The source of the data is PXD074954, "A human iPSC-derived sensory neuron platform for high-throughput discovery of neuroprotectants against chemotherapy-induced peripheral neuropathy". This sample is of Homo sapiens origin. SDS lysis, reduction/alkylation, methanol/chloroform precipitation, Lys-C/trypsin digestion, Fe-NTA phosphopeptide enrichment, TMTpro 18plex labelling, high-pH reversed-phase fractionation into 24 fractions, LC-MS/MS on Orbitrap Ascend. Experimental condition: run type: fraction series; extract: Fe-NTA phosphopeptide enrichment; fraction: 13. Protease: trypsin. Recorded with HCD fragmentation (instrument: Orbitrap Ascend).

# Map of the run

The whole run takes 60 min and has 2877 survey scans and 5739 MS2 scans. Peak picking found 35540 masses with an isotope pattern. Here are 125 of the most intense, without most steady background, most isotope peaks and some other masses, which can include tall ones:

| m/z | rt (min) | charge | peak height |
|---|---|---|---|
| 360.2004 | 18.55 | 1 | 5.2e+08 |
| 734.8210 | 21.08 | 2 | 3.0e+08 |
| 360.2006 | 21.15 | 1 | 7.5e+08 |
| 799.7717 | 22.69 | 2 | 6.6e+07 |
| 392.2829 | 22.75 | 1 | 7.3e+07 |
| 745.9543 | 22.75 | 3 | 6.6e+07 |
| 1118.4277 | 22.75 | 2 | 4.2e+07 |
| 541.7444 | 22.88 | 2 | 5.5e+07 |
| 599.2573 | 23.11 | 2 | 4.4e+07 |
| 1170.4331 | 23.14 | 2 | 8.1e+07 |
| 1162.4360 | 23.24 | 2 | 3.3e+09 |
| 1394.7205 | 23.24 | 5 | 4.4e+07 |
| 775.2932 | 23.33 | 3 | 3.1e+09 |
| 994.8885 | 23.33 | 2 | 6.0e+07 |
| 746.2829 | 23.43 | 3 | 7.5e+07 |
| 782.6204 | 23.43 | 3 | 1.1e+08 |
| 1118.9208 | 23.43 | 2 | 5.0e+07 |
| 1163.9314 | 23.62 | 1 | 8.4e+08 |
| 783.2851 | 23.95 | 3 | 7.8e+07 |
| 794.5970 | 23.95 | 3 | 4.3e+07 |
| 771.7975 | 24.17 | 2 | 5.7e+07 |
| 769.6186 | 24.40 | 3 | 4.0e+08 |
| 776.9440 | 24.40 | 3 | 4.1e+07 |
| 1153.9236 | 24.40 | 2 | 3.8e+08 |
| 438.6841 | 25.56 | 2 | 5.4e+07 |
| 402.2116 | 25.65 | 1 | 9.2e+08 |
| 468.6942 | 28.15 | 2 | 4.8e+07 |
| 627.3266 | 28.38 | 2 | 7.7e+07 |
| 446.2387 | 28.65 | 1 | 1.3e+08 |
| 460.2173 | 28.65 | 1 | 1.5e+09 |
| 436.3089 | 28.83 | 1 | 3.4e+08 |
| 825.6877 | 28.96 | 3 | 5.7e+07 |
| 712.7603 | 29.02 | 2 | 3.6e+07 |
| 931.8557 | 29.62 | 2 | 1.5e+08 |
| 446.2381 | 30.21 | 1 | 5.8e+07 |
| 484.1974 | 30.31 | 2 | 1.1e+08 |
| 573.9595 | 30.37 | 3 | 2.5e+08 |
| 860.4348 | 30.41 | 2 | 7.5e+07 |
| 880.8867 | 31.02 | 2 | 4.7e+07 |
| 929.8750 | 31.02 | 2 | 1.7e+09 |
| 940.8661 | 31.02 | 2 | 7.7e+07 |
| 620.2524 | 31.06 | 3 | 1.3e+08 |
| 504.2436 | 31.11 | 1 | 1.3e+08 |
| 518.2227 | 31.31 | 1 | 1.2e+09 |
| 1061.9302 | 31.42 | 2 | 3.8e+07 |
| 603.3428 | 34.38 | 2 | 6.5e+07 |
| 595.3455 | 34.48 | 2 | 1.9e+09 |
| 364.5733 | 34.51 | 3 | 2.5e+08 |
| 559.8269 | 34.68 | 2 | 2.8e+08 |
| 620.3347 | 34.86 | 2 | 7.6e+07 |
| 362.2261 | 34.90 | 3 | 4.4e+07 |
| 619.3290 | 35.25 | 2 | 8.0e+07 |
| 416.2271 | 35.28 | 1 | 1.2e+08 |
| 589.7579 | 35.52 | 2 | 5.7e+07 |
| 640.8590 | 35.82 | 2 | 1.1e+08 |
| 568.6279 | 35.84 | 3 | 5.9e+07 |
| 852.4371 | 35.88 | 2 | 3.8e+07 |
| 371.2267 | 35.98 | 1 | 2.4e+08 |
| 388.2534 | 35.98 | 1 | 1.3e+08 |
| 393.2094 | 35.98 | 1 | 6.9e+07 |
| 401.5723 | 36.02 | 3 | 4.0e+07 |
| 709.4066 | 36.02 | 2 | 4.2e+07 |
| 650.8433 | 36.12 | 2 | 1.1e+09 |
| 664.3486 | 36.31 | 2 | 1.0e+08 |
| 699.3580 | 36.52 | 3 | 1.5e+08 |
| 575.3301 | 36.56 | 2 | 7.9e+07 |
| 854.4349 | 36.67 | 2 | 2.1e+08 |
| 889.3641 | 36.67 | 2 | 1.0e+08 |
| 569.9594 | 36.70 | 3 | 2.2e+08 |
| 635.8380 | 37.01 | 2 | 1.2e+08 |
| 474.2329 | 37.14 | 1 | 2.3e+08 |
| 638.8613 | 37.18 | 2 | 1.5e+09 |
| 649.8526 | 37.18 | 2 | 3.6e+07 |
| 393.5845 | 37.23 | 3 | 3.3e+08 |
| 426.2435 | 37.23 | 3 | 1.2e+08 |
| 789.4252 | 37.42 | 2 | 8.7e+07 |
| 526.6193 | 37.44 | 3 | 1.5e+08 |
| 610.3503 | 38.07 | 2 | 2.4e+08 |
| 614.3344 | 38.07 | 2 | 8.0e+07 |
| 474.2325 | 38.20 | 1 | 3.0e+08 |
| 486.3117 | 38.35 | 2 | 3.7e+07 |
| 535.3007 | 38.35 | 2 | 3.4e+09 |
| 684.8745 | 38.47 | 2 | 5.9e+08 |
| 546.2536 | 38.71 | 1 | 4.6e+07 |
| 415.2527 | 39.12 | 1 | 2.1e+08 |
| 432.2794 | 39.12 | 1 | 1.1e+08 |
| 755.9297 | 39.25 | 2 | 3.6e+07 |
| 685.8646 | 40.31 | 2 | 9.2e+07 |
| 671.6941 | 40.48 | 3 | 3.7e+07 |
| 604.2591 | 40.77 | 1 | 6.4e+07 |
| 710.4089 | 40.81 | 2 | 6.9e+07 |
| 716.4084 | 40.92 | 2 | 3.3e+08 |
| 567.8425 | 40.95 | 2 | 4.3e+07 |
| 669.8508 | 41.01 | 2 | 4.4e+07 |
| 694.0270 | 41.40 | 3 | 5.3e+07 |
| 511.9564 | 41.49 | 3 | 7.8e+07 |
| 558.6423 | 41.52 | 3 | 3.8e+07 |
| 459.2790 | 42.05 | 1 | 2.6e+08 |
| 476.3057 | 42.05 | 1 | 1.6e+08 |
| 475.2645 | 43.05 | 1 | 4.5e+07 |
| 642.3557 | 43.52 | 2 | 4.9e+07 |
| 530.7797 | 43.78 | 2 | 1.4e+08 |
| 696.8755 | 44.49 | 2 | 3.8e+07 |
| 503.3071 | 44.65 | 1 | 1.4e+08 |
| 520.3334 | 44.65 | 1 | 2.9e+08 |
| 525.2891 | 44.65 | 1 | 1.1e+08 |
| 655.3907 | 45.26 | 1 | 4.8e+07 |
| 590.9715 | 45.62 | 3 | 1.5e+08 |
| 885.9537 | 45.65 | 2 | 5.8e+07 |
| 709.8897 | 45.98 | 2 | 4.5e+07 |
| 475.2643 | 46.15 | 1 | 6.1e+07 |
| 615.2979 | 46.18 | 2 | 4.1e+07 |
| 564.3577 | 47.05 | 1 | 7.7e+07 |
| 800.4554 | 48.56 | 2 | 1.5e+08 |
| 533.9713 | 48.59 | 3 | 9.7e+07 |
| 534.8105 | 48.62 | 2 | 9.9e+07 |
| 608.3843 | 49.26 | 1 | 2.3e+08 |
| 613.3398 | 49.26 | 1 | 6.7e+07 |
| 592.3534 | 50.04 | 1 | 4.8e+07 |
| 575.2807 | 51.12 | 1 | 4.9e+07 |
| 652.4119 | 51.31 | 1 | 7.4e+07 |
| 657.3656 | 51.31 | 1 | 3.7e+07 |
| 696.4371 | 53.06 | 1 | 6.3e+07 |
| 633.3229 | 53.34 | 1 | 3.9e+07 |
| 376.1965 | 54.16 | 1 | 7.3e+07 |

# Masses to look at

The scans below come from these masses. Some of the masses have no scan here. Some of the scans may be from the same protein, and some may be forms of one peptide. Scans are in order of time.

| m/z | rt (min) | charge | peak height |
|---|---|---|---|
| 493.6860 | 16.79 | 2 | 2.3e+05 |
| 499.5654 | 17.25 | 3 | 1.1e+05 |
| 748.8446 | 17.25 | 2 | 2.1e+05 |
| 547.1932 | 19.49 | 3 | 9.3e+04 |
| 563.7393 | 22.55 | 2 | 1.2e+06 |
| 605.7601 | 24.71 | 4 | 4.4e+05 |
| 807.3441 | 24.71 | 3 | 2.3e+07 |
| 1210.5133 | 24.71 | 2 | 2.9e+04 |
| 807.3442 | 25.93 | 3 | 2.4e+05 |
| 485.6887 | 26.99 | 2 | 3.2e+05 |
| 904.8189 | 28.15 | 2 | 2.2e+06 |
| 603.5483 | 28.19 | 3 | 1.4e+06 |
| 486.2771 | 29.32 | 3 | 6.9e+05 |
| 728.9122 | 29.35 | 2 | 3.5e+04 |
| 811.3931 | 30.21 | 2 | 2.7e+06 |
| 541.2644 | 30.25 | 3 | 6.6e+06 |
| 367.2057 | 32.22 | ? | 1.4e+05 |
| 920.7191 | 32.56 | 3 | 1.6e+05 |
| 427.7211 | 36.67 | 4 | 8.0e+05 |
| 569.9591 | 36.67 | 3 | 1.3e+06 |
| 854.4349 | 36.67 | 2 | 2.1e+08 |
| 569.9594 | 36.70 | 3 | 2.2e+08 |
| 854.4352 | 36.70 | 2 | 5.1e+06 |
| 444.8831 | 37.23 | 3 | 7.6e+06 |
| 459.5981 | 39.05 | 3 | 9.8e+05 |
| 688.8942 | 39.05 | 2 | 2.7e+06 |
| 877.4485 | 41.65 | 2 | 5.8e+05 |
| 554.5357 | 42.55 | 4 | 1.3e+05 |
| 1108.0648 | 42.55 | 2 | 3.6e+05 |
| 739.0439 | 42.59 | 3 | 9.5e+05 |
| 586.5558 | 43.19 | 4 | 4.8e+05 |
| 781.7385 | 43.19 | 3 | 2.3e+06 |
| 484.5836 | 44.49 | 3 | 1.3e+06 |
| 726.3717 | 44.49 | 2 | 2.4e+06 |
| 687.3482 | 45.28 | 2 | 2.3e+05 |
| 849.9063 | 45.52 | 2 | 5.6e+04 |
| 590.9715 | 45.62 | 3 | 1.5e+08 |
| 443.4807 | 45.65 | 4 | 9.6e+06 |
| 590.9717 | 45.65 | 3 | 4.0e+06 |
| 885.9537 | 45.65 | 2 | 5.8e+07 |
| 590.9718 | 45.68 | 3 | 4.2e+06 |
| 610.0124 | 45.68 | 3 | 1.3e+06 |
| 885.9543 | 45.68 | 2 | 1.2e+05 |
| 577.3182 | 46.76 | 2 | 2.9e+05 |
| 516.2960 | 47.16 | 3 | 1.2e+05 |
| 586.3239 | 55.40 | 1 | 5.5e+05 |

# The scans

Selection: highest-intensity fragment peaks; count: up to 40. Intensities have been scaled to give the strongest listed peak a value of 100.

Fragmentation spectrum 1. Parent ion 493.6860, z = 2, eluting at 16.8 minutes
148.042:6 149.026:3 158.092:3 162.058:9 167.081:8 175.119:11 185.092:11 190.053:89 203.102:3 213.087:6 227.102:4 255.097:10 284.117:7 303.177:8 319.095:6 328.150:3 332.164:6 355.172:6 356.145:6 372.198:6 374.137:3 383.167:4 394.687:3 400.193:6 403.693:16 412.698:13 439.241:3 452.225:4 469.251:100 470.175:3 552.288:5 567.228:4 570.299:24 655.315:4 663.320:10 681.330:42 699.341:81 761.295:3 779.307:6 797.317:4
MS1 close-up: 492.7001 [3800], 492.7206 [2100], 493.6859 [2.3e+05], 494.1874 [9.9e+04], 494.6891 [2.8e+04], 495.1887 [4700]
Sequence: [+42.0106]-M[+15.9949]ETPS[+79.9663]QR (99%)
Source protein: Prelamin-A/C (LMNA, P02545)
Peak identities:
m/z 175.119: y1
m/z 303.177: y2
m/z 470.175: y3
m/z 567.228: y4
m/z 284.117: y4++
m/z 797.317: y6
m/z 190.053: b1
m/z 319.095: b2
m/z 158.092: y1-NH3
m/z 372.198: y3-H3PO4
m/z 469.251: y4-H3PO4
m/z 570.299: y5-H3PO4
m/z 699.341: y6-H3PO4
m/z 779.307: y6-H2O
m/z 255.097: b2-CH4SO
m/z 356.145: b3-CH4SO
m/z 162.058: a1
m/z 328.150: internal ETP

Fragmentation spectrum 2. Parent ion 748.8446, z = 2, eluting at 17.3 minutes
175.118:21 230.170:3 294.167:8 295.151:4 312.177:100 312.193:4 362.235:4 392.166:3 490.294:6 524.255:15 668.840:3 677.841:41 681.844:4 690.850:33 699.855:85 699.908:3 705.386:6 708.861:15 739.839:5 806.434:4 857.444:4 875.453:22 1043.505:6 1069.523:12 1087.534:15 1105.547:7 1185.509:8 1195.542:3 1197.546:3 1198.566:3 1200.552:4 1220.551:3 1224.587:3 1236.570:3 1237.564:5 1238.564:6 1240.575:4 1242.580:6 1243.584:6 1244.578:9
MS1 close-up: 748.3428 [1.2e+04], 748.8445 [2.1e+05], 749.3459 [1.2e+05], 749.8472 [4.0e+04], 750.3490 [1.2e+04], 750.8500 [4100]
Sequence: [+304.2071]-GQSQTS[+79.9663]PDHR (99%)
Source protein: Serine/arginine repetitive matrix protein 2 (SRRM2, Q9UQ35)
Peak identities:
m/z 175.118: y1
m/z 312.177: y2
m/z 524.255: y4
m/z 362.235: b1
m/z 490.294: b2
m/z 705.386: b4
m/z 806.434: b5
m/z 1185.509: b8
m/z 294.167: y2-H2O
m/z 295.151: y2-NH3
m/z 875.453: b6-H3PO4
m/z 1087.534: b8-H3PO4
m/z 1224.587: b9-H3PO4
m/z 699.855: prec-H3PO4++
m/z 739.839: prec-H2O++

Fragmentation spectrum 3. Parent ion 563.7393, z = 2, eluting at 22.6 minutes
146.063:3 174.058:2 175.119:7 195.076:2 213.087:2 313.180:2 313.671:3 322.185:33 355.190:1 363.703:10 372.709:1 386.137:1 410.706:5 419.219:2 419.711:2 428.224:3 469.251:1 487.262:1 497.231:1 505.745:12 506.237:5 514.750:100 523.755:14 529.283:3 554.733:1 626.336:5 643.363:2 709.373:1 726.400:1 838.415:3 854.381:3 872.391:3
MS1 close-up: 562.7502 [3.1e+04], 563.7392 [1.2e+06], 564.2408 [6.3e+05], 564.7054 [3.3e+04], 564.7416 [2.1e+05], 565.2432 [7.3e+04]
Sequence: [+42.0106]-MET[+79.9663]PSQRR (99%)
Source protein: Prelamin-A/C (LMNA, P02545)
Peak identities:
m/z 175.119: y1
m/z 643.363: y5
m/z 322.185: y5++
m/z 174.058: b1
m/z 529.283: y4-NH3
m/z 626.336: y5-NH3
m/z 313.180: y5-H2O++
m/z 313.671: y5-NH3++
m/z 726.400: y6-H3PO4
m/z 363.703: y6-H3PO4++
m/z 428.224: y7-H3PO4++
m/z 386.137: b3-H3PO4
m/z 854.381: b7-H3PO4
m/z 146.063: a1
m/z 514.750: prec-H3PO4++
m/z 554.733: prec-H2O++
m/z 469.251: internal PSQR

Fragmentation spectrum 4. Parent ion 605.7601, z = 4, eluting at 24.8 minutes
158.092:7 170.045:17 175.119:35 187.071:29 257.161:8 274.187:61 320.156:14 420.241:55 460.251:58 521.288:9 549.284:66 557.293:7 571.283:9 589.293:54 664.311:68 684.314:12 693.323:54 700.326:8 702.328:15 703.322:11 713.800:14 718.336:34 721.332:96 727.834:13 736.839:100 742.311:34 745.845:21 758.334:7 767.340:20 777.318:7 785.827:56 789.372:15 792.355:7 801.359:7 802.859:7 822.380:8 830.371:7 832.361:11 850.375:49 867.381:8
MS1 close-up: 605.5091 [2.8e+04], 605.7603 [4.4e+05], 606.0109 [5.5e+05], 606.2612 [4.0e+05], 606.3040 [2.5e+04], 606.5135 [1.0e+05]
Sequence: [+304.2071]-DEDGESGGQRS[+79.9663]EAEEGEVR (99%)
Source protein: Band 4.1-like protein 1 (EPB41L1, Q9H4G0)
Peak identities:
m/z 175.119: y1
m/z 274.187: y2
m/z 460.251: y4
m/z 589.293: y5
m/z 718.336: y6
m/z 789.372: y7
m/z 713.800: y12++
m/z 742.311: y13++
m/z 785.827: y14++
m/z 420.241: b1
m/z 549.284: b2
m/z 664.311: b3
m/z 721.332: b4
m/z 850.375: b5
m/z 158.092: y1-NH3
m/z 257.161: y2-NH3
m/z 571.283: y5-H2O
m/z 700.326: y6-H2O
m/z 693.323: y13-H3PO4++
m/z 736.839: y14-H3PO4++
m/z 777.318: y14-NH3++
m/z 801.359: y15-H3PO4++
m/z 703.322: b4-H2O
m/z 832.361: b5-H2O
m/z 767.340: b12-H3PO4++
m/z 802.859: b13-H3PO4++
m/z 867.381: b14-H3PO4++
m/z 521.288: a2
m/z 822.380: a5
m/z 187.071: internal GE

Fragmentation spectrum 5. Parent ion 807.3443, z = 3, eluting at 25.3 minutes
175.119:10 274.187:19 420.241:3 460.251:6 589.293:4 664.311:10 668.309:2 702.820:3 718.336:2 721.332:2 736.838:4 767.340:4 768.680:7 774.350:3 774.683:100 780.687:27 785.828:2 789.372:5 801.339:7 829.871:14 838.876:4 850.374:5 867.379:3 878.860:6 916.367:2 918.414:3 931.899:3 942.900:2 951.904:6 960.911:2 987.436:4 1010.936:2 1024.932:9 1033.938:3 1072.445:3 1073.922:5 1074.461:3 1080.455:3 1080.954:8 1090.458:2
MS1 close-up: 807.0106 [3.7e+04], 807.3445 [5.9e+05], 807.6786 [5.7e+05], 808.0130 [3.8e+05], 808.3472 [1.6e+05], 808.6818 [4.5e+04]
The same neutral mass as scan 4, at another charge. The peaks in common include that scan's b5, y1, y2, y4, y5, y6, y7 and y14++.
Sequence: [+304.2071]-DEDGESGGQRS[+79.9663]EAEEGEVR (95%)
Source protein: Band 4.1-like protein 1 (EPB41L1, Q9H4G0)
Peak identities:
m/z 175.119: y1
m/z 274.187: y2
m/z 460.251: y4
m/z 589.293: y5
m/z 718.336: y6
m/z 789.372: y7
m/z 918.414: y8
m/z 785.828: y14++
m/z 878.860: y16++
m/z 420.241: b1
m/z 664.311: b3
m/z 721.332: b4
m/z 850.374: b5
m/z 668.309: b10++
m/z 916.367: b14++
m/z 1073.922: b17++
m/z 987.436: y9-H3PO4
m/z 736.838: y14-H3PO4++
m/z 829.871: y16-H3PO4++
m/z 951.904: y18-H3PO4++
m/z 702.820: b11-H3PO4++
m/z 767.340: b12-H3PO4++
m/z 867.379: b14-H3PO4++
m/z 931.899: b15-H3PO4++
m/z 1024.932: b17-H3PO4++
m/z 1074.461: b18-H3PO4++
m/z 774.683: prec-H3PO4+++
m/z 801.339: prec-H2O+++

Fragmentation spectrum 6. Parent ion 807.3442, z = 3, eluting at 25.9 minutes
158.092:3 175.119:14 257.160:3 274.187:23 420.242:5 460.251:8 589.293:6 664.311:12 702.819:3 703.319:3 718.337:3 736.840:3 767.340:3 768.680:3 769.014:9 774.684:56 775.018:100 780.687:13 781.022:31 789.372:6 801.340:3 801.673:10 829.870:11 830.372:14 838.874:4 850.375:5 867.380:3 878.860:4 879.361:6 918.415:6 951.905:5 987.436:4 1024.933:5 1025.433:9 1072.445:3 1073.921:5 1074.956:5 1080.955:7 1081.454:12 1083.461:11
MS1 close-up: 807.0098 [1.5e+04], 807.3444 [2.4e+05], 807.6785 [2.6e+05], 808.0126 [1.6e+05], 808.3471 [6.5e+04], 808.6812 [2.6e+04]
The same precursor as scan 5. Recurring here: scan 5's y1, y2, y4, y5, y6, y7, y8 and y16++.
Sequence: [+304.2071]-DEDGESGGQRS[+79.9663]EAEEGEVR (80%); alternatively [+304.2071]-DEDGES[+79.9663]GGQRSEAEEGEVR (15%)
Source protein: Band 4.1-like protein 1 (EPB41L1, Q9H4G0)
Peak identities for the first candidate:
m/z 175.119: y1
m/z 274.187: y2
m/z 460.251: y4
m/z 589.293: y5
m/z 718.337: y6
m/z 789.372: y7
m/z 918.415: y8
m/z 878.860: y16++
m/z 420.242: b1
m/z 664.311: b3
m/z 850.375: b5
m/z 1073.921: b17++
m/z 158.092: y1-NH3
m/z 257.160: y2-NH3
m/z 987.436: y9-H3PO4
m/z 736.840: y14-H3PO4++
m/z 829.870: y16-H3PO4++
m/z 951.905: y18-H3PO4++
m/z 703.319: b4-H2O
m/z 702.819: b11-H3PO4++
m/z 767.340: b12-H3PO4++
m/z 867.380: b14-H3PO4++
m/z 1024.933: b17-H3PO4++
m/z 774.684: prec-H3PO4+++
m/z 801.340: prec-H2O+++
m/z 801.673: prec-NH3+++
m/z 775.018: prec-H3PO4+++ 13C
m/z 830.372: y16-H3PO4++ 13C
m/z 879.361: y16++ 13C
m/z 1025.433: b17-H3PO4++ 13C

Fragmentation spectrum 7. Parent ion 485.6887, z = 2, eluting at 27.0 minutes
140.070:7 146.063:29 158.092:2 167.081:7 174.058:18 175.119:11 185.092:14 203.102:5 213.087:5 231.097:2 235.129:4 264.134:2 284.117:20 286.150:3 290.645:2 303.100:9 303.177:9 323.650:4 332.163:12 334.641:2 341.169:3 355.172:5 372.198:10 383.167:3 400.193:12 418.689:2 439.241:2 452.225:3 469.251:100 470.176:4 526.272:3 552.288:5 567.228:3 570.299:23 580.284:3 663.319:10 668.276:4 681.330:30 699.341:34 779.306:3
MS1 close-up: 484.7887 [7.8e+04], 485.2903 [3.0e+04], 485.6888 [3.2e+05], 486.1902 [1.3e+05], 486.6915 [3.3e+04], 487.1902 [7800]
Compared with scan 1, the neutral mass is about 15.99 Da lighter. Shared peaks include that scan's y1, y2, y3, y4 and y4++. Moved by the same mass: that scan's b1 to 174.058, b2 to 303.100.
Sequence: [+42.0106]-METPS[+79.9663]QR (99%)
Source protein: Prelamin-A/C (LMNA, P02545)
Peak identities:
m/z 175.119: y1
m/z 303.177: y2
m/z 470.176: y3
m/z 567.228: y4
m/z 284.117: y4++
m/z 668.276: y5
m/z 334.641: y5++
m/z 174.058: b1
m/z 303.100: b2
m/z 158.092: y1-NH3
m/z 286.150: y2-NH3
m/z 372.198: y3-H3PO4
m/z 469.251: y4-H3PO4
m/z 235.129: y4-H3PO4++
m/z 570.299: y5-H3PO4
m/z 699.341: y6-H3PO4
m/z 779.306: y6-H2O
m/z 146.063: a1
m/z 203.102: internal ET-CO
m/z 213.087: internal ET-H2O
m/z 231.097: internal ET

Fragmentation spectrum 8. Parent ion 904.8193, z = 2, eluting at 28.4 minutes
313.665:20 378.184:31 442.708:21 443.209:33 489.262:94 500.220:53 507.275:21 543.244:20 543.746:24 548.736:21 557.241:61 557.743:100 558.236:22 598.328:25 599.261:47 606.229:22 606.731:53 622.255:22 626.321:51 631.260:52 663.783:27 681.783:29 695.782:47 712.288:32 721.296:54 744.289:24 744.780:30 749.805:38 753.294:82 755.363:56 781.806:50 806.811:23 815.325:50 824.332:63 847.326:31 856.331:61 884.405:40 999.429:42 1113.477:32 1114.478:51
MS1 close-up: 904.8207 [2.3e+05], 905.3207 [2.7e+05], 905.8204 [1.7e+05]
Sequence: [+304.2071]-S[+79.9663]DHEEDNM[+15.9949]EDGM (90%); alternatively [+304.2071]-S[+79.9663]DHEEDNMEDGM[+15.9949] (5%)
Source protein: Zinc finger E-box-binding homeobox 2 (ZEB2, O60315)
Peak identities for the first candidate:
m/z 606.229: b7++
m/z 489.262: b2-H3PO4
m/z 626.321: b3-H3PO4
m/z 755.363: b4-H3PO4
m/z 884.405: b5-H3PO4
m/z 999.429: b6-H3PO4
m/z 500.220: b6-H3PO4++
m/z 1113.477: b7-H3PO4
m/z 557.241: b7-H3PO4++

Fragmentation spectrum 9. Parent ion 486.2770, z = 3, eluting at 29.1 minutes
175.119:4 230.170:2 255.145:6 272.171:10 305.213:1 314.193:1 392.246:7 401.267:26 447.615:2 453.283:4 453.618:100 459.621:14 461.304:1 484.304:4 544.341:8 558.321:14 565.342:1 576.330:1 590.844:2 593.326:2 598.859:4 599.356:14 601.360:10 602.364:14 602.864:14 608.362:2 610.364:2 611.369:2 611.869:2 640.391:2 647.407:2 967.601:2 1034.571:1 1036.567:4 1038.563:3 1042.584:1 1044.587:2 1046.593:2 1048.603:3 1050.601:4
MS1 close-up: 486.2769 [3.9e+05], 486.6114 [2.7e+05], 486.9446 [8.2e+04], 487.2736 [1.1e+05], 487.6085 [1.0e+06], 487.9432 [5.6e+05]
Sequence: [+304.2071]-SPS[+79.9663]PK[+304.2071]PR (95%)
Source protein: Serine/arginine repetitive matrix protein 2 (SRRM2, Q9UQ35)
Peak identities:
m/z 175.119: y1
m/z 272.171: y2
m/z 401.267: y4++
m/z 392.246: b1
m/z 593.326: b5++
m/z 255.145: y2-NH3
m/z 967.601: y6-H3PO4
m/z 484.304: y6-H3PO4++
m/z 558.321: b3-H3PO4
m/z 544.341: b5-H3PO4++
m/z 461.304: a2
m/z 453.618: prec-H3PO4+++
m/z 305.213: whole tag

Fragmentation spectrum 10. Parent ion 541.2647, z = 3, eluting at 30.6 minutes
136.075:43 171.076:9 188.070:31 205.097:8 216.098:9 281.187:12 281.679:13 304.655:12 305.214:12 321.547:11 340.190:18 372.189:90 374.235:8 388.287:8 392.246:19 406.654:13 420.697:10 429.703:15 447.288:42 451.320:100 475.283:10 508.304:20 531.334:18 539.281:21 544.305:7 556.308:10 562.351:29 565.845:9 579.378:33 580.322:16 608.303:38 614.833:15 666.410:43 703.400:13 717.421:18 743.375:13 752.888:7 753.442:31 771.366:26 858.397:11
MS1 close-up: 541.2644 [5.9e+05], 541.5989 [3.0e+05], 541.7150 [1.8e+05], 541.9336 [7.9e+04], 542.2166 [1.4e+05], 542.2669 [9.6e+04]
Sequence: [+304.2071]-SM[+15.9949]S[+79.9663]YSSQK[+304.2071] (98%)
Source protein: Palmitoyltransferase ZDHHC5 (ZDHHC5, Q9C0B5)
Peak identities:
m/z 451.320: y1
m/z 579.378: y2
m/z 666.410: y3
m/z 753.442: y4
m/z 392.246: b1
m/z 539.281: b2
m/z 562.351: y2-NH3
m/z 281.679: y2-NH3++
m/z 475.283: b2-CH4SO
m/z 608.303: b3-H3PO4
m/z 771.366: b4-H3PO4
m/z 858.397: b5-H3PO4
m/z 216.098: internal SQ
m/z 136.075: imm. Y
m/z 305.214: whole tag

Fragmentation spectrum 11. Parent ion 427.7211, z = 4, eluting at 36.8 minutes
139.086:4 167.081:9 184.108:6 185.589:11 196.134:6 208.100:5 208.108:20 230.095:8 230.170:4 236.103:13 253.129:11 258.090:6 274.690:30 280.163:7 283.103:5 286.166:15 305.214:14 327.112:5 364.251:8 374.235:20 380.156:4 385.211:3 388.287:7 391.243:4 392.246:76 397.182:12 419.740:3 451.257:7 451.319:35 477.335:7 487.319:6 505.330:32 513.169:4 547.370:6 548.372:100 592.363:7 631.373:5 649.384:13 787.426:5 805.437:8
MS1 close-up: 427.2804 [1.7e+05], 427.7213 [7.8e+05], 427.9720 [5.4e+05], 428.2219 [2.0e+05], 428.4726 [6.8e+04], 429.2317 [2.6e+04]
Sequence: [+304.2071]-SLSGSS[+79.9663]PC[+57.0215]PK[+304.2071] (90%); alternatively [+304.2071]-SLSGS[+79.9663]SPC[+57.0215]PK[+304.2071] (10%)
Source protein: Serine/arginine repetitive matrix protein 2 (SRRM2, Q9UQ35)
Peak identities for the first candidate:
m/z 451.319: y1
m/z 548.372: y2
m/z 274.690: y2++
m/z 392.246: b1
m/z 505.330: b2
m/z 592.363: b3
m/z 649.384: b4
m/z 487.319: b2-H2O
m/z 631.373: b4-H2O
m/z 805.437: b6-H3PO4
m/z 364.251: a1
m/z 477.335: a2
m/z 230.095: internal PC[+57.0215]-CO
m/z 258.090: internal PC[+57.0215]
m/z 305.214: whole tag

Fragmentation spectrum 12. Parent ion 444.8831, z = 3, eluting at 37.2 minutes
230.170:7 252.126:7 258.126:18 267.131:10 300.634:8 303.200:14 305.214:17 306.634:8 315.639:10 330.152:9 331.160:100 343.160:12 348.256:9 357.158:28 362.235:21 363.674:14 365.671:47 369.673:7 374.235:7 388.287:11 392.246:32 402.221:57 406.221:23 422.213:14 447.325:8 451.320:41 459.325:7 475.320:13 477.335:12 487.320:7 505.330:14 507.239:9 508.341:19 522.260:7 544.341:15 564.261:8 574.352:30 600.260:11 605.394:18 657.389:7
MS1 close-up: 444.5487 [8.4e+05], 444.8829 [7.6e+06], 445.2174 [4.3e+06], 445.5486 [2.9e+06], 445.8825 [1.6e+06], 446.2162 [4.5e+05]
Sequence: no reliable match

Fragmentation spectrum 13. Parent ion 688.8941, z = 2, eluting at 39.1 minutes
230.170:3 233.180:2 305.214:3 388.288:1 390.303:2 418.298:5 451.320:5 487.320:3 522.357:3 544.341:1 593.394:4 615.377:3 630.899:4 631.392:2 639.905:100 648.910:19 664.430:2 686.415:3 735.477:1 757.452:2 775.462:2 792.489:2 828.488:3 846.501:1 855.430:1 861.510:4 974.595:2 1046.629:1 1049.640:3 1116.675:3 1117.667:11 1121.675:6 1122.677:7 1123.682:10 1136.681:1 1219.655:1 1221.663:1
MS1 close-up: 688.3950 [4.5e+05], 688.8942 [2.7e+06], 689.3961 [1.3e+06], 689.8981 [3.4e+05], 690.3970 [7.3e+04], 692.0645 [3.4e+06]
Sequence: [+304.2071]-IS[+79.9663]QAAAK[+304.2071] (99%)
Source protein: 4-aminobutyrate aminotransferase, mitochondrial (ABAT, P80404)
Peak identities:
m/z 451.320: y1
m/z 522.357: y2
m/z 593.394: y3
m/z 664.430: y4
m/z 792.489: y5
m/z 418.298: b1
m/z 855.430: b5
m/z 775.462: y5-NH3
m/z 861.510: y6-H3PO4
m/z 487.320: b2-H3PO4
m/z 615.377: b3-H3PO4
m/z 686.415: b4-H3PO4
m/z 757.452: b5-H3PO4
m/z 828.488: b6-H3PO4
m/z 390.303: a1
m/z 639.905: prec-H3PO4++
m/z 305.214: whole tag

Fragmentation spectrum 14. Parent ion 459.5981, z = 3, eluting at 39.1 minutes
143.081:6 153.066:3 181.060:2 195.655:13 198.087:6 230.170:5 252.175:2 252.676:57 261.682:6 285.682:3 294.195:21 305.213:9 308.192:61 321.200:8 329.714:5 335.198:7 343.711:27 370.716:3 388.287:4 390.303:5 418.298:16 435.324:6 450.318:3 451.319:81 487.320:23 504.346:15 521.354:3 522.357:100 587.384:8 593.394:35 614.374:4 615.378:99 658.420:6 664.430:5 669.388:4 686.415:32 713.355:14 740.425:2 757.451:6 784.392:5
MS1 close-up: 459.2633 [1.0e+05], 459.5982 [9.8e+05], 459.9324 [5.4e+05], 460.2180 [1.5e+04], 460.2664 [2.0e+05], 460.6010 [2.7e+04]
Same neutral mass as scan 13, in a different charge state and at about the same time. Shared peaks include that scan's b1, y1, y2, y3 and y4.
Sequence: [+304.2071]-IS[+79.9663]QAAAK[+304.2071] (99%)
Source protein: 4-aminobutyrate aminotransferase, mitochondrial (ABAT, P80404)
Peak identities:
m/z 451.319: y1
m/z 522.357: y2
m/z 261.682: y2++
m/z 593.394: y3
m/z 664.430: y4
m/z 418.298: b1
m/z 713.355: b3
m/z 784.392: b4
m/z 504.346: y2-H2O
m/z 487.320: b2-H3PO4
m/z 615.378: b3-H3PO4
m/z 686.415: b4-H3PO4
m/z 757.451: b5-H3PO4
m/z 390.303: a1
m/z 143.081: internal AA
m/z 305.213: whole tag

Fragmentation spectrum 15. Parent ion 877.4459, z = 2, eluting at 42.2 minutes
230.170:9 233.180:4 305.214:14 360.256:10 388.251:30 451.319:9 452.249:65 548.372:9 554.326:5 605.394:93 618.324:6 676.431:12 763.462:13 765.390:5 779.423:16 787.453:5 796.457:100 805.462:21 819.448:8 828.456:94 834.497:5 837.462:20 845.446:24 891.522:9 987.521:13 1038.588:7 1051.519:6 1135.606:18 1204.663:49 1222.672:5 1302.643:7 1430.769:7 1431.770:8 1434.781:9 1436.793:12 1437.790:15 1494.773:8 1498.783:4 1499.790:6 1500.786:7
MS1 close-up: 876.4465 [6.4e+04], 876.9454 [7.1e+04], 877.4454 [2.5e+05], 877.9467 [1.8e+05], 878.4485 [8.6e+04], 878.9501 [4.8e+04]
Sequence: [+304.2071]-M[+15.9949]PS[+79.9663]FGASAPGK[+304.2071] (99%)
Source protein: Protein AHNAK2 (AHNAK2, Q8IVF2)
Peak identities:
m/z 451.319: y1
m/z 605.394: y3
m/z 676.431: y4
m/z 763.462: y5
m/z 834.497: y6
m/z 891.522: y7
m/z 1038.588: y8
m/z 1302.643: y10
m/z 452.249: b1
m/z 1204.663: y10-H3PO4
m/z 618.324: b3-H3PO4
m/z 765.390: b4-H3PO4
m/z 1051.519: b8-H3PO4
m/z 828.456: prec-H3PO4++
m/z 845.446: prec-CH4SO++
m/z 305.214: whole tag

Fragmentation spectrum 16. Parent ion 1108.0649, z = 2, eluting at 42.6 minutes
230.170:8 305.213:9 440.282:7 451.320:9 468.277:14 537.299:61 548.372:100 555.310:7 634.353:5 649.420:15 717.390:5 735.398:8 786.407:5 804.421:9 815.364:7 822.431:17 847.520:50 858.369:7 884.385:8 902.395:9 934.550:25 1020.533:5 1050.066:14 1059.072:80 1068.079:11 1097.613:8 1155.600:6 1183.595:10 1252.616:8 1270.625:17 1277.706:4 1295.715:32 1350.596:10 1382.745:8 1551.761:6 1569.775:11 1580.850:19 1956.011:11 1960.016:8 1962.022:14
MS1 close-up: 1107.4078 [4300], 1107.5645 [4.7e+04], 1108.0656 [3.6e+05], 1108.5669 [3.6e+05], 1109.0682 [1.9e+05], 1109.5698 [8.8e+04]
Sequence: [+304.2071]-YS[+79.9663]PTSPTYSPTTPK[+304.2071] (99%)
Source protein: DNA-directed RNA polymerase II subunit RPB1 (POLR2A, P24928)
Peak identities:
m/z 451.320: y1
m/z 548.372: y2
m/z 649.420: y3
m/z 847.520: y5
m/z 934.550: y6
m/z 1097.613: y7
m/z 1295.715: y9
m/z 1382.745: y10
m/z 1580.850: y12
m/z 468.277: b1
m/z 1277.706: y9-H2O
m/z 537.299: b2-H3PO4
m/z 634.353: b3-H3PO4
m/z 735.398: b4-H3PO4
m/z 815.364: b4-H2O
m/z 822.431: b5-H3PO4
m/z 902.395: b5-H2O
m/z 1020.533: b7-H3PO4
m/z 1183.595: b8-H3PO4
m/z 1270.625: b9-H3PO4
m/z 1350.596: b9-H2O
m/z 1569.775: b12-H3PO4
m/z 440.282: a1
m/z 1059.072: prec-H3PO4++
m/z 305.213: whole tag

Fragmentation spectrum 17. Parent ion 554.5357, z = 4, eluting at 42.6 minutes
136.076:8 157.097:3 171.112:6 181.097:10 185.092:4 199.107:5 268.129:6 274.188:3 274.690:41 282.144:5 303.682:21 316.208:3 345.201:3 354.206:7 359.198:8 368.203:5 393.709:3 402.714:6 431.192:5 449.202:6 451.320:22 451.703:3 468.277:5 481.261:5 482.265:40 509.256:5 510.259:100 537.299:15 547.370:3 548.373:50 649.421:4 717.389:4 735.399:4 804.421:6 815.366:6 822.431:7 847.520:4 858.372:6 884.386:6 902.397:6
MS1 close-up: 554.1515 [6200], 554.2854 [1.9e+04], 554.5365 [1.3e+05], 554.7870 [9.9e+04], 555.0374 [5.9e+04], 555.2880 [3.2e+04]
Same neutral mass as scan 16, at another charge and at about the same time. The peaks in common include that scan's b1, y1, y2, y3 and y5.
Sequence: [+304.2071]-YS[+79.9663]PTSPTYSPTTPK[+304.2071] (99%)
Source protein: DNA-directed RNA polymerase II subunit RPB1 (POLR2A, P24928)
Peak identities:
m/z 451.320: y1
m/z 548.373: y2
m/z 274.690: y2++
m/z 649.421: y3
m/z 847.520: y5
m/z 468.277: b1
m/z 316.208: y3-H2O++
m/z 537.299: b2-H3PO4
m/z 735.399: b4-H3PO4
m/z 815.366: b4-H2O
m/z 822.431: b5-H3PO4
m/z 902.397: b5-H2O
m/z 449.202: internal SPTY
m/z 136.076: imm. Y

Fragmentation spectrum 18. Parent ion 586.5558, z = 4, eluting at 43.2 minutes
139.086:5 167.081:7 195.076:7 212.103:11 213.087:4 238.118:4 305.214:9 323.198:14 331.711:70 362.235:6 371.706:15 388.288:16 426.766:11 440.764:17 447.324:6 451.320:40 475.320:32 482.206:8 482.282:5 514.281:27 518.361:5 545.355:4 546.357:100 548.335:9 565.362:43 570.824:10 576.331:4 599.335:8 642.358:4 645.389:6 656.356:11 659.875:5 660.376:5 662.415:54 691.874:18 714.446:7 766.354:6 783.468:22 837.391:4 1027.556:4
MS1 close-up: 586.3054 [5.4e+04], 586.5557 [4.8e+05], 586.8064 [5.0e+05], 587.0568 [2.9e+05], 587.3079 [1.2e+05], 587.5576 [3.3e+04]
Sequence: [+304.2071]-GIAPAS[+79.9663]PM[+15.9949]LGNASNPNK[+304.2071] (99%)
Source protein: MAP/microtubule affinity-regulating kinase 3 (MARK3, P27448)
Peak identities:
m/z 451.320: y1
m/z 565.362: y2
m/z 662.415: y3
m/z 331.711: y3++
m/z 362.235: b1
m/z 475.320: b2
m/z 546.357: b3
m/z 714.446: b5
m/z 548.335: y2-NH3
m/z 645.389: y3-NH3
m/z 323.198: y3-NH3++
m/z 783.468: b6-H3PO4
m/z 1027.556: b8-H3PO4
m/z 447.324: a2
m/z 518.361: a3
m/z 212.103: internal NP
m/z 305.214: whole tag

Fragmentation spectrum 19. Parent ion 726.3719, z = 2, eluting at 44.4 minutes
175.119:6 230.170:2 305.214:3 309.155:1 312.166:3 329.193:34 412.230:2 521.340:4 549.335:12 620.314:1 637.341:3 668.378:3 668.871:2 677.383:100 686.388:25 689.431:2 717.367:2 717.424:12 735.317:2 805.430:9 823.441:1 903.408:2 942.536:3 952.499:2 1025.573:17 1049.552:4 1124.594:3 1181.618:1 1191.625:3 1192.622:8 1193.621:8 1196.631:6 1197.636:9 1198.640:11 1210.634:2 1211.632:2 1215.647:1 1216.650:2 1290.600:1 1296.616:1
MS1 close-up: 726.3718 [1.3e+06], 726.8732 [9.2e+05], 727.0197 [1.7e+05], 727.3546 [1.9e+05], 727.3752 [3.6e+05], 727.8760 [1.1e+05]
Sequence: [+304.2071]-PFPAPQT[+79.9663]PGR (99%)
Source protein: Disintegrin and metalloproteinase domain-containing protein 17 (ADAM17, P78536)
Peak identities:
m/z 175.119: y1
m/z 329.193: y3
m/z 735.317: y6
m/z 903.408: y8
m/z 549.335: b2
m/z 717.424: b4
m/z 942.536: b6
m/z 312.166: y3-NH3
m/z 412.230: y4-H3PO4
m/z 637.341: y6-H3PO4
m/z 805.430: y8-H3PO4
m/z 952.499: y9-H3PO4
m/z 1025.573: b7-H3PO4
m/z 521.340: a2
m/z 689.431: a4
m/z 677.383: prec-H3PO4++
m/z 717.367: prec-H2O++
m/z 305.214: whole tag

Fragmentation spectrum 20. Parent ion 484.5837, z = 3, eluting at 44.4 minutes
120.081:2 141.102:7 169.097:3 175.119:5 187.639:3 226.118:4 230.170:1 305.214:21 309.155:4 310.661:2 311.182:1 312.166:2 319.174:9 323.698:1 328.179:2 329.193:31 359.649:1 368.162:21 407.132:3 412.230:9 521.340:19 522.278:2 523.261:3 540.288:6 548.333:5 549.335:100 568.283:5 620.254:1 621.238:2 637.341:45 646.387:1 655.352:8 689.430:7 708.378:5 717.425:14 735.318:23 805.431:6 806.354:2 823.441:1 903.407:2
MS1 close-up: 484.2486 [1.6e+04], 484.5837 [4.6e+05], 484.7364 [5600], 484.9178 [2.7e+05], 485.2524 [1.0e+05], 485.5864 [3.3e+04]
The same neutral mass as scan 19, in a different charge state and at about the same time. Shared peaks include that scan's b2, b4, y1, y3, y6 and y8.
Sequence: [+304.2071]-PFPAPQT[+79.9663]PGR (99%)
Source protein: Disintegrin and metalloproteinase domain-containing protein 17 (ADAM17, P78536)
Peak identities:
m/z 175.119: y1
m/z 329.193: y3
m/z 735.318: y6
m/z 368.162: y6++
m/z 806.354: y7
m/z 903.407: y8
m/z 549.335: b2
m/z 646.387: b3
m/z 717.425: b4
m/z 311.182: y3-H2O
m/z 312.166: y3-NH3
m/z 412.230: y4-H3PO4
m/z 540.288: y5-H3PO4
m/z 620.254: y5-H2O
m/z 621.238: y5-NH3
m/z 637.341: y6-H3PO4
m/z 319.174: y6-H3PO4++
m/z 359.649: y6-NH3++
m/z 708.378: y7-H3PO4
m/z 805.431: y8-H3PO4
m/z 521.340: a2
m/z 689.430: a4
m/z 141.102: internal PA-CO
m/z 169.097: internal PA
m/z 226.118: internal PQ
m/z 407.132: internal PQT[+79.9663]
m/z 120.081: imm. F
m/z 305.214: whole tag

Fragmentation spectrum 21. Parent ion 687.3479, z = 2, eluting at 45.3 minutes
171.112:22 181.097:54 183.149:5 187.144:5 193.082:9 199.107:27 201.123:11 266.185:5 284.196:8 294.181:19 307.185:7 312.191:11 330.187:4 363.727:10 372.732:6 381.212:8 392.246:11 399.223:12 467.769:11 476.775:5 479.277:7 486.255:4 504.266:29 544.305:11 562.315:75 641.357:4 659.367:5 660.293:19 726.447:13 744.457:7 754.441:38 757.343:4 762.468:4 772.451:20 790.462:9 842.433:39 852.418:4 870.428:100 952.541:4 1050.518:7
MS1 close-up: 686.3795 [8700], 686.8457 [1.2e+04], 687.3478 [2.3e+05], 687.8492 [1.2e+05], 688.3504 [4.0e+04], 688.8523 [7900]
Sequence: [+304.2071]-SST[+79.9663]PLPTISS (98%)
Source protein: Lamina-associated polypeptide 2, isoforms beta/gamma (TMPO, P42167)
Peak identities:
m/z 193.082: y2
m/z 504.266: y5
m/z 392.246: b1
m/z 479.277: b2
m/z 660.293: b3
m/z 757.343: b4
m/z 870.428: b5
m/z 486.255: y5-H2O
m/z 562.315: b3-H3PO4
m/z 659.367: b4-H3PO4
m/z 772.451: b5-H3PO4
m/z 852.418: b5-H2O
m/z 1050.518: b7-H2O
m/z 842.433: a5
m/z 171.112: internal PT-CO
m/z 181.097: internal PT-H2O
m/z 199.107: internal PT
m/z 201.123: internal IS
m/z 294.181: internal LPT-H2O
m/z 312.191: internal LPT
m/z 399.223: internal PTIS

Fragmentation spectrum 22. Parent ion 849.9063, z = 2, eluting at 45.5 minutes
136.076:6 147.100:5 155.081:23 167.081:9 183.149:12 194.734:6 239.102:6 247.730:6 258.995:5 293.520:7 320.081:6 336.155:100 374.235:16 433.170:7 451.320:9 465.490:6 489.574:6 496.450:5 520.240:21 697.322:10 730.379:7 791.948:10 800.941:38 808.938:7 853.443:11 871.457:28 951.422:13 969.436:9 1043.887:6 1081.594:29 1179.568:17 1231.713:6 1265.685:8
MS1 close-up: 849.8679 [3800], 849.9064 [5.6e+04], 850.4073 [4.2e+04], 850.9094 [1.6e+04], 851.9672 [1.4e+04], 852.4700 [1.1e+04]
Sequence: [+304.2071]-S[+79.9663]PGAGSQPLPSPGY (90%)
Source protein: Isoform 2 of Pleckstrin homology domain-containing family A member 4 (PLEKHA4, Q9H4M7-2)
Peak identities:
m/z 239.102: y2
m/z 336.155: y3
m/z 520.240: y5
m/z 730.379: y7
m/z 697.322: b4
m/z 969.436: b7
m/z 1179.568: b9
m/z 871.457: b7-H3PO4
m/z 951.422: b7-H2O
m/z 1081.594: b9-H3PO4
m/z 1265.685: b11-H3PO4
m/z 155.081: internal PG
m/z 136.076: imm. Y

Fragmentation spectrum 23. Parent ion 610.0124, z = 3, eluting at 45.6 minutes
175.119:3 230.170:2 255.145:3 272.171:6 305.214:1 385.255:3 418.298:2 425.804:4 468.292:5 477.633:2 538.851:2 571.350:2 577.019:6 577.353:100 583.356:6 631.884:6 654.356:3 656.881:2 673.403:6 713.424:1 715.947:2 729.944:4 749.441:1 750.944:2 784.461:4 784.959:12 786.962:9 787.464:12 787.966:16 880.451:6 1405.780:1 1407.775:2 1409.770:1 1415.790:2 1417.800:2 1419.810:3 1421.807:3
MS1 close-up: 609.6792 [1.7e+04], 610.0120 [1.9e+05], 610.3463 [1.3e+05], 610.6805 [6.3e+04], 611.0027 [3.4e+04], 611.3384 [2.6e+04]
Sequence: [+304.2071]-LK[+304.2071]PEADT[+79.9663]LPR (99%)
Source protein: Hepatic and glial cell adhesion molecule (HEPACAM, Q14CZ8)
Peak identities:
m/z 175.119: y1
m/z 272.171: y2
m/z 385.255: y3
m/z 418.298: b1
m/z 425.804: b2++
m/z 538.851: b4++
m/z 631.884: b6++
m/z 255.145: y2-NH3
m/z 468.292: y4-H3PO4
m/z 654.356: y6-H3PO4
m/z 880.451: y8-H3PO4
m/z 656.881: y9-H3PO4++
m/z 673.403: b7-H3PO4++
m/z 729.944: b8-H3PO4++
m/z 577.353: prec-H3PO4+++
m/z 305.214: whole tag

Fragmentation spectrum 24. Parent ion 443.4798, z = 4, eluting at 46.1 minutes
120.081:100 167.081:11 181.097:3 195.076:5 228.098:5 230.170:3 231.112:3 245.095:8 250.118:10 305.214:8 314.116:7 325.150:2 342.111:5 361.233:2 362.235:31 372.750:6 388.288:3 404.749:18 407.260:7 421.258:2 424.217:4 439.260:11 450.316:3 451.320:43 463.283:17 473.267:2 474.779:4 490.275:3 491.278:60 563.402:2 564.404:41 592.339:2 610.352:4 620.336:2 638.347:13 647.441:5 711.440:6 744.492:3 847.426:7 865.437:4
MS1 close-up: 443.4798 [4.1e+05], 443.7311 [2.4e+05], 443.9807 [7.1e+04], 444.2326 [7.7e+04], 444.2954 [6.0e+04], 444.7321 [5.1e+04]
Sequence: [+304.2071]-GEFSAS[+79.9663]PM[+15.9949]LK[+304.2071] (98%)
Source protein: Serine/arginine repetitive matrix protein 2 (SRRM2, Q9UQ35)
Peak identities:
m/z 451.320: y1
m/z 564.404: y2
m/z 711.440: y3
m/z 404.749: y4++
m/z 362.235: b1
m/z 491.278: b2
m/z 638.347: b3
m/z 647.441: y3-CH4SO
m/z 744.492: y4-CH4SO
m/z 372.750: y4-CH4SO++
m/z 439.260: y5-H3PO4++
m/z 474.779: y6-H3PO4++
m/z 473.267: b2-H2O
m/z 620.336: b3-H2O
m/z 865.437: b6-H3PO4
m/z 463.283: a2
m/z 610.352: a3
m/z 245.095: internal PM[+15.9949]
m/z 120.081: imm. F
m/z 305.214: whole tag

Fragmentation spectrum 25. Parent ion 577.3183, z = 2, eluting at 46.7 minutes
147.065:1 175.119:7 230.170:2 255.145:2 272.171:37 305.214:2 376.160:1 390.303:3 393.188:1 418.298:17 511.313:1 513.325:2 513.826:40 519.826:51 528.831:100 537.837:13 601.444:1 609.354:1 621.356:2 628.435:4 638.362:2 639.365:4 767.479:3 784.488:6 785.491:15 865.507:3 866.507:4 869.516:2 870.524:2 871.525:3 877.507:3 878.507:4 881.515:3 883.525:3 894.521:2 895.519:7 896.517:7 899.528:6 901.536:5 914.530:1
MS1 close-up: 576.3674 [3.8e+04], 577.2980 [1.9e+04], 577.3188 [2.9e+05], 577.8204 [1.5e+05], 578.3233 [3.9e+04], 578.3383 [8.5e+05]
Sequence: [+304.2071]-LPLSS[+79.9663]PR (90%)
Source protein: Protocadherin-17 (PCDH17, O14917) (or a close relative)
Peak identities:
m/z 175.119: y1
m/z 272.171: y2
m/z 418.298: b1
m/z 628.435: b3
m/z 255.145: y2-NH3
m/z 638.362: y6-H3PO4
m/z 784.488: b5-H3PO4
m/z 390.303: a1
m/z 305.214: whole tag

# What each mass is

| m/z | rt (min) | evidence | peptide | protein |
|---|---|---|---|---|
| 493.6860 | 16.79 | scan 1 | [+42.0106]-M[+15.9949]ETPS[+79.9663]QR | LMNA |
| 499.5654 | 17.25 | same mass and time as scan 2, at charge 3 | [+304.2071]-GQSQTS[+79.9663]PDHR | SRRM2 |
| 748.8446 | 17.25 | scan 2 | [+304.2071]-GQSQTS[+79.9663]PDHR | SRRM2 |
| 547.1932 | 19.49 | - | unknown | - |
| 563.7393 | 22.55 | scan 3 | [+42.0106]-MET[+79.9663]PSQRR | LMNA |
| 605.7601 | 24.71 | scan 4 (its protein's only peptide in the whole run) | [+304.2071]-DEDGESGGQRS[+79.9663]EAEEGEVR | EPB41L1 (rests on one peptide) |
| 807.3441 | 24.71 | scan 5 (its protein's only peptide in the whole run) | [+304.2071]-DEDGESGGQRS[+79.9663]EAEEGEVR | EPB41L1 (rests on one peptide) |
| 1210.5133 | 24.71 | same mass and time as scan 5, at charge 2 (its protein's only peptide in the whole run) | [+304.2071]-DEDGESGGQRS[+79.9663]EAEEGEVR | EPB41L1 (rests on one peptide) |
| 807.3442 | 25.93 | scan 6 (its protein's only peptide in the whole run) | [+304.2071]-DEDGESGGQRS[+79.9663]EAEEGEVR (site uncertain) | EPB41L1 (rests on one peptide) |
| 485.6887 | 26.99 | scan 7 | [+42.0106]-METPS[+79.9663]QR | LMNA |
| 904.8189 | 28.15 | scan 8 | [+304.2071]-S[+79.9663]DHEEDNM[+15.9949]EDGM (site uncertain) | ZEB2 |
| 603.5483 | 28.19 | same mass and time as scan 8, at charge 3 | [+304.2071]-S[+79.9663]DHEEDNM[+15.9949]EDGM (site uncertain) | ZEB2 |
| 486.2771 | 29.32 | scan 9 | [+304.2071]-SPS[+79.9663]PK[+304.2071]PR | SRRM2 |
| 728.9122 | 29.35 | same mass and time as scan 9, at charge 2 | [+304.2071]-SPS[+79.9663]PK[+304.2071]PR | SRRM2 |
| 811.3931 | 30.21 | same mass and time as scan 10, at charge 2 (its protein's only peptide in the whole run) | [+304.2071]-SM[+15.9949]S[+79.9663]YSSQK[+304.2071] | ZDHHC5 (rests on one peptide) |
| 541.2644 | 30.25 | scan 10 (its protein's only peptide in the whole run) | [+304.2071]-SM[+15.9949]S[+79.9663]YSSQK[+304.2071] | ZDHHC5 (rests on one peptide) |
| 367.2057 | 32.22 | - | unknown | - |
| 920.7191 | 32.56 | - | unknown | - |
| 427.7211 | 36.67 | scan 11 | [+304.2071]-SLSGSS[+79.9663]PC[+57.0215]PK[+304.2071] (site uncertain) | SRRM2 |
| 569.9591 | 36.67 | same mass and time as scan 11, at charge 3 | [+304.2071]-SLSGSS[+79.9663]PC[+57.0215]PK[+304.2071] (site uncertain) | SRRM2 |
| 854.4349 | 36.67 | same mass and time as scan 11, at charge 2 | [+304.2071]-SLSGSS[+79.9663]PC[+57.0215]PK[+304.2071] (site uncertain) | SRRM2 |
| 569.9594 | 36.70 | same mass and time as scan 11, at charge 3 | [+304.2071]-SLSGSS[+79.9663]PC[+57.0215]PK[+304.2071] (site uncertain) | SRRM2 |
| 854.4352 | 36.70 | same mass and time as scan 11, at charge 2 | [+304.2071]-SLSGSS[+79.9663]PC[+57.0215]PK[+304.2071] (site uncertain) | SRRM2 |
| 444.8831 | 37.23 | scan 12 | unknown | - |
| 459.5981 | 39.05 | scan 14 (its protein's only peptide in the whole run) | [+304.2071]-IS[+79.9663]QAAAK[+304.2071] | ABAT (rests on one peptide) |
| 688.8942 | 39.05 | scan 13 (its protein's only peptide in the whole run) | [+304.2071]-IS[+79.9663]QAAAK[+304.2071] | ABAT (rests on one peptide) |
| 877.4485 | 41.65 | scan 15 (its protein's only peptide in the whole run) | [+304.2071]-M[+15.9949]PS[+79.9663]FGASAPGK[+304.2071] | AHNAK2 (rests on one peptide) |
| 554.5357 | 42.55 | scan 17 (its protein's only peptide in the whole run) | [+304.2071]-YS[+79.9663]PTSPTYSPTTPK[+304.2071] | POLR2A (rests on one peptide) |
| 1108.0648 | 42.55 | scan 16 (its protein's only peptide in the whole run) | [+304.2071]-YS[+79.9663]PTSPTYSPTTPK[+304.2071] | POLR2A (rests on one peptide) |
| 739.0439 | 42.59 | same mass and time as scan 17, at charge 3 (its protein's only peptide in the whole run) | [+304.2071]-YS[+79.9663]PTSPTYSPTTPK[+304.2071] | POLR2A (rests on one peptide) |
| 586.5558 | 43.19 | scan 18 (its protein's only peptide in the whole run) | [+304.2071]-GIAPAS[+79.9663]PM[+15.9949]LGNASNPNK[+304.2071] | MARK3 (rests on one peptide) |
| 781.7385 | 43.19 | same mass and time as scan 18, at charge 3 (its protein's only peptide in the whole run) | [+304.2071]-GIAPAS[+79.9663]PM[+15.9949]LGNASNPNK[+304.2071] | MARK3 (rests on one peptide) |
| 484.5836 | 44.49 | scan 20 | [+304.2071]-PFPAPQT[+79.9663]PGR | ADAM17 |
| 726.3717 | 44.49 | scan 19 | [+304.2071]-PFPAPQT[+79.9663]PGR | ADAM17 |
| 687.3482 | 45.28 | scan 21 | [+304.2071]-SST[+79.9663]PLPTISS | TMPO |
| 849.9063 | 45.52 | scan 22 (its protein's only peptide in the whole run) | [+304.2071]-S[+79.9663]PGAGSQPLPSPGY | PLEKHA4 (rests on one peptide) |
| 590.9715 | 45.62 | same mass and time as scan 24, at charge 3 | [+304.2071]-GEFSAS[+79.9663]PM[+15.9949]LK[+304.2071] | SRRM2 |
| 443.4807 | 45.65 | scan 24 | [+304.2071]-GEFSAS[+79.9663]PM[+15.9949]LK[+304.2071] | SRRM2 |
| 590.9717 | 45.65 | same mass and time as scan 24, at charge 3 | [+304.2071]-GEFSAS[+79.9663]PM[+15.9949]LK[+304.2071] | SRRM2 |
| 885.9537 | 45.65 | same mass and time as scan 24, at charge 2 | [+304.2071]-GEFSAS[+79.9663]PM[+15.9949]LK[+304.2071] | SRRM2 |
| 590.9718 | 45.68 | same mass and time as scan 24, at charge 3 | [+304.2071]-GEFSAS[+79.9663]PM[+15.9949]LK[+304.2071] | SRRM2 |
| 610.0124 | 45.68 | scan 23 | [+304.2071]-LK[+304.2071]PEADT[+79.9663]LPR | HEPACAM |
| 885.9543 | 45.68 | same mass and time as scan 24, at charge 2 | [+304.2071]-GEFSAS[+79.9663]PM[+15.9949]LK[+304.2071] | SRRM2 |
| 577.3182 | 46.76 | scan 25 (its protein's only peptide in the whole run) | [+304.2071]-LPLSS[+79.9663]PR | PCDH17 (or a close relative) (rests on one peptide) |
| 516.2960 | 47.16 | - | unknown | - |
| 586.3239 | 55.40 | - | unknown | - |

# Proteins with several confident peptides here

- Scans 1, 3 and 7: 2 peptides of Prelamin-A/C (LMNA, P02545). These scans cover residues 1-8 of its 664 residues.
- Scans 2, 9, 11 and 24: 4 peptides of Serine/arginine repetitive matrix protein 2 (SRRM2, Q9UQ35). These scans cover residues 778-787, 1059-1068, 1119-1128 and 1762-1768 of its 2752 residues.